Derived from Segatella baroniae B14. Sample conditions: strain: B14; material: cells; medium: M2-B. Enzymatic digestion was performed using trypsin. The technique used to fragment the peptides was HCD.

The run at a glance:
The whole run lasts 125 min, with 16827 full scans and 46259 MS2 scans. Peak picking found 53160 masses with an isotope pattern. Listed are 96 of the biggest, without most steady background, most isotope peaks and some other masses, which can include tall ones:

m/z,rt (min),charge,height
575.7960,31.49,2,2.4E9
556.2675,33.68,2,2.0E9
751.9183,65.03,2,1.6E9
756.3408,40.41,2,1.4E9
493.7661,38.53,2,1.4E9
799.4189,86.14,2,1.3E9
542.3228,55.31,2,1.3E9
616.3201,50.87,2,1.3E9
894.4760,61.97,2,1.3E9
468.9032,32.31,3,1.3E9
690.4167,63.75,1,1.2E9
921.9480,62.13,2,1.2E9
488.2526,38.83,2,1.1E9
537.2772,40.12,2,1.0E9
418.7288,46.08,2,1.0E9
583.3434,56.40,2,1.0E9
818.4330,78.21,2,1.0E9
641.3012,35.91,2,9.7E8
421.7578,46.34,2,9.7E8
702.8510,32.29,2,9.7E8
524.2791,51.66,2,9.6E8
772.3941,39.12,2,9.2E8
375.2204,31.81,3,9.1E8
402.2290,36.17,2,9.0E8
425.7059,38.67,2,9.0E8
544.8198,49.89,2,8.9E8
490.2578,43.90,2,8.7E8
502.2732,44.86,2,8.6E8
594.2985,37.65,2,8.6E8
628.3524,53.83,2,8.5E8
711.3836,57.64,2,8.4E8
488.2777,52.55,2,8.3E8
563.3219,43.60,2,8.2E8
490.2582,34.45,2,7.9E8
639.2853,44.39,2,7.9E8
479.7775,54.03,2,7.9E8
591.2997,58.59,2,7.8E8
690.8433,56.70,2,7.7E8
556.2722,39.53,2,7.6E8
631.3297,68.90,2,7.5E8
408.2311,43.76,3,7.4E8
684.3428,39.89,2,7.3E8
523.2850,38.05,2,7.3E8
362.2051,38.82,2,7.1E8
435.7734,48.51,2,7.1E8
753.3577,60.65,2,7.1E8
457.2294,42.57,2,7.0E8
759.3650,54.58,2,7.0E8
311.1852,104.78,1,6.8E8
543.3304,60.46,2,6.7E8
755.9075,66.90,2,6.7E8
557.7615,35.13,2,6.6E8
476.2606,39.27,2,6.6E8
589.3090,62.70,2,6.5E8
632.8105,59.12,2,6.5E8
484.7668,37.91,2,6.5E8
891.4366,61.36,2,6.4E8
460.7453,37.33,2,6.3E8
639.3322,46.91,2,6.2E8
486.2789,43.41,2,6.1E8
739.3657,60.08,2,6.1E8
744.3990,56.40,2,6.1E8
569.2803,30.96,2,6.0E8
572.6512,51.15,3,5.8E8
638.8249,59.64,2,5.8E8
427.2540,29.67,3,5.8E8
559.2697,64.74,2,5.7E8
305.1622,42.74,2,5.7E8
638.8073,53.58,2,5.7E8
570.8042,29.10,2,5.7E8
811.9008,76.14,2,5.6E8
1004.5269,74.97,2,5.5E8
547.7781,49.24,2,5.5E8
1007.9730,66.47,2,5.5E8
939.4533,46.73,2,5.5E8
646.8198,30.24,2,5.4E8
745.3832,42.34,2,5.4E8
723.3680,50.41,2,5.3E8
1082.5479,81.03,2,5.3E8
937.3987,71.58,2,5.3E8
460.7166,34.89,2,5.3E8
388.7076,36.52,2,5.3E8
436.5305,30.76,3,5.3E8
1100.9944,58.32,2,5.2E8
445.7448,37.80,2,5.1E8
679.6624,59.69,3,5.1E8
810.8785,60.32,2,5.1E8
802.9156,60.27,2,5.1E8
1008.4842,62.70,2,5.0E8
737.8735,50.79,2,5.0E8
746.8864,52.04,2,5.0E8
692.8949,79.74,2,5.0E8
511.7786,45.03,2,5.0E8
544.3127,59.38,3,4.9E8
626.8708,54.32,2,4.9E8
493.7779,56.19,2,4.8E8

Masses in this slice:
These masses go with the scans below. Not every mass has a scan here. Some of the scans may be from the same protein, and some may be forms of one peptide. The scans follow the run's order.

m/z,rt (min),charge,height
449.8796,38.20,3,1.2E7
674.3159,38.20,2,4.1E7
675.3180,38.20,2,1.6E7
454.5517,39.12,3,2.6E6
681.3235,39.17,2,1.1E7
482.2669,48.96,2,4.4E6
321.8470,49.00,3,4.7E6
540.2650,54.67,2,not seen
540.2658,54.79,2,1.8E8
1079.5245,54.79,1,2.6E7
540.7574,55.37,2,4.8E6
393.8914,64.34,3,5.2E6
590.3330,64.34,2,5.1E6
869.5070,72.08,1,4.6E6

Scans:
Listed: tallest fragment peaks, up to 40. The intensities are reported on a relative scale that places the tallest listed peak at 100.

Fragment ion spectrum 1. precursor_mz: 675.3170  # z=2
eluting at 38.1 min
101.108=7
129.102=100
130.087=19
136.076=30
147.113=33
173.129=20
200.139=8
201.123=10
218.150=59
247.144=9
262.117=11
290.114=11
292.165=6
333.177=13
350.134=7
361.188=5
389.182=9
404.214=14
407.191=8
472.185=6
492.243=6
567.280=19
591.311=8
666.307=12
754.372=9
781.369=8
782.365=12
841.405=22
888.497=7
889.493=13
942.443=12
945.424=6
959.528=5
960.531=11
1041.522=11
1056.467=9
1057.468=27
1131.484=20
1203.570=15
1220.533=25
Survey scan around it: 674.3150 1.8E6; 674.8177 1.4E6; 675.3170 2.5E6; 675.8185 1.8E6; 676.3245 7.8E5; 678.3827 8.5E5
Proposed sequence: KYDC[Carbamidomethyl]TIYADAK with an M+2 precursor
ID confidence: near certain, 99%
From: Alpha-glucosidase (susB, D8DXY7, Segatella baroniae)
Identified fragments: 101.108 (a1), 129.102 (y1-18), 130.087 (y1-17), 136.076 (immonium Y), 147.113 (y1), 200.139 (y2-18), 201.123 (y2-17), 218.150 (y2), 292.165 (b2), 333.177 (y3), 350.134 (int. YAD), 389.182 (b3-18), 404.214 (y4), 407.191 (b3), 567.280 (y5), 1056.467 (y9), 1057.468 (y9 M+1)

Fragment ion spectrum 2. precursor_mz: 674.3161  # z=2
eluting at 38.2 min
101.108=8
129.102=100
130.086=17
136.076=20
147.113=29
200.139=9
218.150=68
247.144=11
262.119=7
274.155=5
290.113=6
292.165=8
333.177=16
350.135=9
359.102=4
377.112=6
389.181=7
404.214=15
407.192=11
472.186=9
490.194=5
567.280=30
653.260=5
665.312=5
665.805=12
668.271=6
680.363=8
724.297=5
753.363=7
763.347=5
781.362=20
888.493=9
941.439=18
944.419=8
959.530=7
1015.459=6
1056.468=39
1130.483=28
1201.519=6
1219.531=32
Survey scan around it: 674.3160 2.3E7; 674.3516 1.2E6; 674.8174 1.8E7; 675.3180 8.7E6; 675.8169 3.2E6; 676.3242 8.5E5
Proposed sequence: KYDC[Carbamidomethyl]TIYADAK
ID confidence: near certain, 99%
From: Alpha-glucosidase (susB, D8DXY7, Segatella baroniae)
Identified fragments: 101.108 (a1), 129.102 (y1-18), 130.086 (y1-17), 136.076 (immonium Y), 147.113 (y1), 200.139 (y2-18), 218.150 (y2), 274.155 (b2-18), 292.165 (b2), 333.177 (y3), 350.135 (int. YAD), 359.102 (int. DC[Carbamidomethyl]T-18), 377.112 (int. DC[Carbamidomethyl]T), 389.181 (b3-18), 404.214 (y4), 407.192 (b3), 490.194 (int. DC[Carbamidomethyl]TI), 567.280 (y5), 665.312 (precursor-18^2), 665.805 (precursor-17^2), 668.271 (b5), 680.363 (y6), 753.363 (a6), 763.347 (b6-18), 781.362 (b6), 941.439 (y8), 944.419 (b7), 1015.459 (b8), 1056.468 (y9), 1130.483 (b9), 1201.519 (b10), 1219.531 (y10)

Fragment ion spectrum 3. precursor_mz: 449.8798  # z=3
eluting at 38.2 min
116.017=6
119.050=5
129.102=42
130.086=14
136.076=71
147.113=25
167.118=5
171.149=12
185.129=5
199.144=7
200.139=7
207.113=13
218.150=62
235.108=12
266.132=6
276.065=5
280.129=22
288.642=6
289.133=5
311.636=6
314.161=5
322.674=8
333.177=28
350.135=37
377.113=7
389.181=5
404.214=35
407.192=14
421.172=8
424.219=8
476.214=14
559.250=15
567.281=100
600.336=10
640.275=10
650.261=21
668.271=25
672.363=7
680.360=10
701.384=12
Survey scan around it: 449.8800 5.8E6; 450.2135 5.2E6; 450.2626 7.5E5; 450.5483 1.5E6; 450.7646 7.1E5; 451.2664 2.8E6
Same neutral mass as scan 2, in a different charge state and at about the same time. The peaks in common include scan 2's b3, b5, y1, y2, y3, y4, y5 and y6.
Proposed sequence: KYDC[Carbamidomethyl]TIYADAK
ID confidence: near certain, 99%
From: Alpha-glucosidase (susB, D8DXY7, Segatella baroniae)
Identified fragments: 129.102 (y1-18), 130.086 (y1-17), 136.076 (immonium Y), 147.113 (y1), 200.139 (y2-18), 207.113 (int. YA-28), 218.150 (y2), 235.108 (int. YA), 276.065 (int. DC[Carbamidomethyl]), 333.177 (y3), 350.135 (int. YAD), 377.113 (int. DC[Carbamidomethyl]T), 389.181 (b3-18), 404.214 (y4), 407.192 (b3), 421.172 (int. YADA), 567.281 (y5), 640.275 (a5), 650.261 (b5-18), 668.271 (b5), 680.360 (y6)

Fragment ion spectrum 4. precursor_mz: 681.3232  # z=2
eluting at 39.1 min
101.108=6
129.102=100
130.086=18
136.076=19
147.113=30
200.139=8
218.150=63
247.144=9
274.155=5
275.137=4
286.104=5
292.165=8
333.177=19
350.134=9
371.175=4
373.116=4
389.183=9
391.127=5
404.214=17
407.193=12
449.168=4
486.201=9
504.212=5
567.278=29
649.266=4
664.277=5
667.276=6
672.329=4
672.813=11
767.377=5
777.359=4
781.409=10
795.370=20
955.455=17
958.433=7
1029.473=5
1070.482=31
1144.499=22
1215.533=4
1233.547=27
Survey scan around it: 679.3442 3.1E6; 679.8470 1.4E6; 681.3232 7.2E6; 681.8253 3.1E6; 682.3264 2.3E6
Compared with scan 2, the neutral mass is about 14.01 Da heavier. Shared peaks include scan 2's b2, b3, y1, y2, y3, y4 and y5. Shifted by that mass: scan 2's b6 to 795.370, b7 to 958.433, b8 to 1029.473, b9 to 1144.499, b10 to 1215.533.
Proposed sequence: KYDC[Propionamide]TIYADAK
ID confidence: very likely, 90%
From: Alpha-glucosidase (susB, D8DXY7, Segatella baroniae)
Identified fragments: 101.108 (a1), 129.102 (y1-18), 130.086 (y1-17), 136.076 (immonium Y), 147.113 (y1), 200.139 (y2-18), 218.150 (y2), 274.155 (b2-18), 275.137 (b2-17), 292.165 (b2), 333.177 (y3), 350.134 (int. YAD), 373.116 (int. DC[Propionamide]T-18), 389.183 (b3-18), 391.127 (int. DC[Propionamide]T), 404.214 (y4), 407.193 (b3), 504.212 (int. DC[Propionamide]TI), 567.278 (y5), 664.277 (b5-18), 672.813 (precursor-17^2), 767.377 (a6), 777.359 (b6-18), 781.409 (y7), 795.370 (b6), 955.455 (y8), 958.433 (b7), 1029.473 (b8), 1070.482 (y9), 1144.499 (b9), 1215.533 (b10), 1233.547 (y10)

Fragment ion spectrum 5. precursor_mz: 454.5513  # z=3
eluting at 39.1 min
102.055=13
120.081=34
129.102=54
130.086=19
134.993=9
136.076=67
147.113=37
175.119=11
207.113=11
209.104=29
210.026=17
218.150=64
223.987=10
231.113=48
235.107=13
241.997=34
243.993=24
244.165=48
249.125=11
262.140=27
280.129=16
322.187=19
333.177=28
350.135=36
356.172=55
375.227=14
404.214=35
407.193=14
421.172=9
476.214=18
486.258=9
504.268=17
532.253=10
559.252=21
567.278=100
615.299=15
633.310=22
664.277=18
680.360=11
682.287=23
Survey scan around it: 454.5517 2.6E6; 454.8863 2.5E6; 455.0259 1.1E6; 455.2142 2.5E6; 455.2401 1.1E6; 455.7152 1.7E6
Same neutral mass as scan 4, at another charge and at about the same time. The peaks in common include scan 4's b3, y1, y2, y3, y4 and y5.
Proposed sequence: KYDC[Propionamide]TIYADAK
ID confidence: likely, 75%
Runners-up: something else (long shot, 25%)
From: Alpha-glucosidase (susB, D8DXY7, Segatella baroniae), if the peptide is right
Identified fragments: 129.102 (y1-18), 130.086 (y1-17), 136.076 (immonium Y), 147.113 (y1), 218.150 (y2), 333.177 (y3), 350.135 (int. YAD), 404.214 (y4), 407.193 (b3), 421.172 (int. YADA), 567.278 (y5), 664.277 (b5-18), 680.360 (y6), 682.287 (b5)

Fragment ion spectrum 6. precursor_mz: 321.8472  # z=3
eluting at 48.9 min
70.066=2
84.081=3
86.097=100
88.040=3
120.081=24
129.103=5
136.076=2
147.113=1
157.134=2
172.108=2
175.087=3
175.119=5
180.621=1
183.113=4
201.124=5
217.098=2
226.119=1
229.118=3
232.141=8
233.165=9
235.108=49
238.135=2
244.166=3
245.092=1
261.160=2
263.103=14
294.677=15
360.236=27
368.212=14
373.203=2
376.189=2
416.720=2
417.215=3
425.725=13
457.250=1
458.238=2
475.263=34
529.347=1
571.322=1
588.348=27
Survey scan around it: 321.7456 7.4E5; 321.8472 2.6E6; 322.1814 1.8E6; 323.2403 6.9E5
Proposed sequence: LDFLDKGR
ID confidence: near certain, 99%
From: Alpha-glucosidase (susB, D8DXY7, Segatella baroniae)
Identified fragments: 84.081 (immonium K-17), 86.097 (immonium L/I), 88.040 (immonium D), 120.081 (immonium F), 172.108 (y3-17^2), 175.119 (y1), 180.621 (y3^2), 201.124 (a2), 229.118 (b2), 232.141 (y2), 233.165 (int. FL-28), 235.108 (int. DF-28), 238.135 (y4^2), 261.160 (int. FL), 263.103 (int. DF), 294.677 (y5^2), 360.236 (y3), 368.212 (y6^2), 376.189 (b3), 416.720 (y7-18^2), 417.215 (y7-17^2), 425.725 (y7^2), 457.250 (y4-18), 458.238 (y4-17), 475.263 (y4), 571.322 (y5-17), 588.348 (y5)

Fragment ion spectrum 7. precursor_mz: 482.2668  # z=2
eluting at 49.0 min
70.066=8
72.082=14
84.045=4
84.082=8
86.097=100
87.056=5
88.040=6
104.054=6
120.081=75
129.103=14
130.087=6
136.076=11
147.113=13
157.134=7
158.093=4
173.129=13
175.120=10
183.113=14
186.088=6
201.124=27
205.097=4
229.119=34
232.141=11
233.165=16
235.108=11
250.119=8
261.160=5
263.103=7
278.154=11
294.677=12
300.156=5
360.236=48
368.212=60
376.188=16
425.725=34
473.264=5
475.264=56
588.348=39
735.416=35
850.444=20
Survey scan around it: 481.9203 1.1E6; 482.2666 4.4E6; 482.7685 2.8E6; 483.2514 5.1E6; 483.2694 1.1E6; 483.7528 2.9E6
Same neutral mass as scan 6, in a different charge state and at about the same time. The peaks in common include that scan's y1, y2, y3, y4, y5, y5^2, y6^2 and y7^2.
Proposed sequence: LDFLDKGR
ID confidence: near certain, 99%
From: Alpha-glucosidase (susB, D8DXY7, Segatella baroniae)
Identified fragments: 84.082 (immonium K-17), 86.097 (immonium L/I), 88.040 (immonium D), 120.081 (immonium F), 158.093 (y1-17), 175.120 (y1), 201.124 (a2), 229.119 (b2), 232.141 (y2), 233.165 (int. FL-28), 235.108 (int. DF-28), 261.160 (int. FL), 263.103 (int. DF), 294.677 (y5^2), 360.236 (y3), 368.212 (y6^2), 376.188 (b3), 425.725 (y7^2), 473.264 (precursor-18^2), 475.264 (y4), 588.348 (y5), 735.416 (y6), 850.444 (y7)

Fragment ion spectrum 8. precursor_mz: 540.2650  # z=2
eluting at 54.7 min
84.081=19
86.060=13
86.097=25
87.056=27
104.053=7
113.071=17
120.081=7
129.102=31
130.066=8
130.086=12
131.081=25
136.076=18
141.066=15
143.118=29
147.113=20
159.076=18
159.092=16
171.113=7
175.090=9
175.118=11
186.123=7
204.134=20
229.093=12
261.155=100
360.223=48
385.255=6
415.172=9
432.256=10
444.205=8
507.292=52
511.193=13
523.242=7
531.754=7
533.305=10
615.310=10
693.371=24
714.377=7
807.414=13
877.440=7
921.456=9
Proposed sequence: GTNNWFVGGK
ID confidence: near certain, 99%
From: Alpha-glucosidase (susB, D8DXY7, Segatella baroniae)
Identified fragments: 84.081 (immonium K-17), 87.056 (immonium N), 120.081 (immonium F), 129.102 (y1-18), 130.086 (y1-17), 131.081 (a2), 141.066 (b2-18), 147.113 (y1), 159.076 (b2), 159.092 (immonium W), 186.123 (y2-18), 204.134 (y2), 229.093 (int. NN), 261.155 (y3), 360.223 (y4), 415.172 (int. NNW), 507.292 (y5), 531.754 (precursor-17^2), 693.371 (y6), 807.414 (y7), 921.456 (y8)

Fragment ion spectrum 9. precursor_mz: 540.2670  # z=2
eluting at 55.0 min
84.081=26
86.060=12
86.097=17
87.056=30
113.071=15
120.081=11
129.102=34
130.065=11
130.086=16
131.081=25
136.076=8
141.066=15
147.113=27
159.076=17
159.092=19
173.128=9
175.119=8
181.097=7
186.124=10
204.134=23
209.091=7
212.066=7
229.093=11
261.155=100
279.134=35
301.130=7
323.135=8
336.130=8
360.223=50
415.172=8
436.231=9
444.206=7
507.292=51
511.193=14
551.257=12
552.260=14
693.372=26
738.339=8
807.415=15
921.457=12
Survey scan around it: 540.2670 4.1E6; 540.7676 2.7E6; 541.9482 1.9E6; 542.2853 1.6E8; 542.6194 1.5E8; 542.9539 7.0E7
Same precursor as scan 8 and at about the same time. The peaks in common include scan 8's y1, y2, y3, y4, y5, y6, y7 and y8.
Proposed sequence: GTNNWFVGGK
ID confidence: near certain, 99%
From: Alpha-glucosidase (susB, D8DXY7, Segatella baroniae)
Identified fragments: 84.081 (immonium K-17), 87.056 (immonium N), 120.081 (immonium F), 129.102 (y1-18), 130.086 (y1-17), 131.081 (a2), 141.066 (b2-18), 147.113 (y1), 159.076 (b2), 159.092 (immonium W), 186.124 (y2-18), 204.134 (y2), 229.093 (int. NN), 261.155 (y3), 301.130 (int. NW), 360.223 (y4), 415.172 (int. NNW), 507.292 (y5), 693.372 (y6), 807.415 (y7), 921.457 (y8)

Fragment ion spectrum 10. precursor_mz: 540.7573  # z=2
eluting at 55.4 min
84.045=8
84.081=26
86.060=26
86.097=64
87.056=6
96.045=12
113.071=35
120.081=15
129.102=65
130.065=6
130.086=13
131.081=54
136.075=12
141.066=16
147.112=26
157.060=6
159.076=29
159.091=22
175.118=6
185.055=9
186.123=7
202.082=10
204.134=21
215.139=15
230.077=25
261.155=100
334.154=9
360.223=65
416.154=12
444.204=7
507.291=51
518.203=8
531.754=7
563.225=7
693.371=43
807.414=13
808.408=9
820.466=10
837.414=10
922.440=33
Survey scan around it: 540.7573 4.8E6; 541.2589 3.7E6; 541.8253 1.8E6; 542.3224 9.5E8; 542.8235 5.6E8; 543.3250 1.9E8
Relative to scan 9, the neutral mass is about 0.98 Da heavier. Recurring here: scan 9's b2, y1, y2, y3, y4, y5, y6 and y7. Moved by the same mass: scan 9's y8 to 922.440.
Proposed sequence: GTN[Deamidated]NWFVGGK
ID confidence: very likely, 85%
Runners-up: GTNN[Deamidated]WFVGGK (long shot, 15%)
Localization is not certain.
From: Alpha-glucosidase (susB, D8DXY7, Segatella baroniae)
Identified fragments (top candidate): 84.081 (immonium K-17), 87.056 (immonium N), 120.081 (immonium F), 129.102 (y1-18), 130.086 (y1-17), 131.081 (a2), 141.066 (b2-18), 147.112 (y1), 159.076 (b2), 159.091 (immonium W), 186.123 (y2-18), 202.082 (int. N[Deamidated]N-28), 204.134 (y2), 230.077 (int. N[Deamidated]N), 261.155 (y3), 334.154 (int. WF), 360.223 (y4), 416.154 (int. N[Deamidated]NW), 507.291 (y5), 531.754 (precursor-18^2), 563.225 (int. N[Deamidated]NWF), 693.371 (y6), 807.414 (y7), 922.440 (y8)

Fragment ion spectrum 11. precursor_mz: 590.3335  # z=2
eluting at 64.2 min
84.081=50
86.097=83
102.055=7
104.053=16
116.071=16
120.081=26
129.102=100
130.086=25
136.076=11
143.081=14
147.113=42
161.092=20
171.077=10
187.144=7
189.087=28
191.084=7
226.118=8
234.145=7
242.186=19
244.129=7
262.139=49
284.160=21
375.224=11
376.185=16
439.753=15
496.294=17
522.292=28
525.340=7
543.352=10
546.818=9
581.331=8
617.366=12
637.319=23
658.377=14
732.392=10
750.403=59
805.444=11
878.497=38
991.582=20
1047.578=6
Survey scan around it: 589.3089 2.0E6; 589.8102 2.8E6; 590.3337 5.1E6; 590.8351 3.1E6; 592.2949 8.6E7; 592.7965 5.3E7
Proposed sequence: STLKLDFLDK
ID confidence: near certain, 99%
From: Alpha-glucosidase (susB, D8DXY7, Segatella baroniae)
Identified fragments: 84.081 (immonium K-17), 86.097 (immonium L/I), 120.081 (immonium F), 129.102 (y1-18), 130.086 (y1-17), 147.113 (y1), 161.092 (a2), 171.077 (b2-18), 189.087 (b2), 242.186 (int. LK), 244.129 (y2-18), 262.139 (y2), 284.160 (b3-18), 375.224 (y3), 376.185 (int. LDF), 439.753 (y7^2), 496.294 (y8^2), 522.292 (y4), 525.340 (b5-18), 543.352 (b5), 546.818 (y9^2), 581.331 (precursor-18^2), 637.319 (y5), 658.377 (b6), 732.392 (y6-18), 750.403 (y6), 805.444 (b7), 878.497 (y7), 991.582 (y8)

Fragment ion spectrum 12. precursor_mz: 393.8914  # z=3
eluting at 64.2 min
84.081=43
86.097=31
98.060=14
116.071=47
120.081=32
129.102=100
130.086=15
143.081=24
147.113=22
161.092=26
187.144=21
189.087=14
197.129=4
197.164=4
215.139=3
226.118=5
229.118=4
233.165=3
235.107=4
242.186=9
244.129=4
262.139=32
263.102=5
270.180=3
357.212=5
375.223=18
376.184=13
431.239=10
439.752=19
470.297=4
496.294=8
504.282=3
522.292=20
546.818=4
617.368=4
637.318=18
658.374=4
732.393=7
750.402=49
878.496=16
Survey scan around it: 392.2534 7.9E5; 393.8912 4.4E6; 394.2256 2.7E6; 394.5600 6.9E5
The same neutral mass as scan 11, at another charge and at about the same time. Shared peaks include scan 11's y3, y4, y5, y6, y7, y7^2, y8^2 and y9^2.
Proposed sequence: STLKLDFLDK
ID confidence: near certain, 99%
From: Alpha-glucosidase (susB, D8DXY7, Segatella baroniae)
Identified fragments: 84.081 (immonium K-17), 86.097 (immonium L/I), 120.081 (immonium F), 129.102 (y1-18), 130.086 (y1-17), 147.113 (y1), 161.092 (a2), 187.144 (int. TL-28), 189.087 (b2), 197.129 (int. TL-18), 215.139 (int. TL), 229.118 (int. LD), 235.107 (int. DF-28), 242.186 (int. LK), 244.129 (y2-18), 262.139 (y2), 263.102 (int. DF), 357.212 (y3-18), 375.223 (y3), 376.184 (int. LDF), 431.239 (y7-17^2), 439.752 (y7^2), 470.297 (int. LKLD), 496.294 (y8^2), 504.282 (y4-18), 522.292 (y4), 546.818 (y9^2), 637.318 (y5), 658.374 (b6), 732.393 (y6-18), 750.402 (y6), 878.496 (y7)

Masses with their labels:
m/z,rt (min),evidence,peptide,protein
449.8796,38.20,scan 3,KYDC[Carbamidomethyl]TIYADAK,susB
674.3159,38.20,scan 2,KYDC[Carbamidomethyl]TIYADAK,susB
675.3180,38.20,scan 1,KYDC[Carbamidomethyl]TIYADAK with an M+2 precursor,susB
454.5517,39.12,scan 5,KYDC[Propionamide]TIYADAK (uncertain),"susB, if the peptide is right"
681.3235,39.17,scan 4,KYDC[Propionamide]TIYADAK,susB
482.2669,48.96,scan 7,LDFLDKGR,susB
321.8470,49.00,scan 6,LDFLDKGR,susB
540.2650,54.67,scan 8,GTNNWFVGGK,susB
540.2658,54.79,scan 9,GTNNWFVGGK,susB
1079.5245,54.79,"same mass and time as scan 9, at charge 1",GTNNWFVGGK,susB
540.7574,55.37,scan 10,GTN[Deamidated]NWFVGGK (site uncertain),susB
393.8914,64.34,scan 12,STLKLDFLDK,susB
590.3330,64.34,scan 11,STLKLDFLDK,susB
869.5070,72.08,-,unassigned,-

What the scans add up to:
- Scans 1, 2, 3, 4, 6, 7, 8, 9, 10, 11 and 12: 4 peptides of Alpha-glucosidase (susB, D8DXY7, Segatella baroniae). These scans cover residues 630-639 and 647-669 of its 710 residues. Scan 5 may belong here too.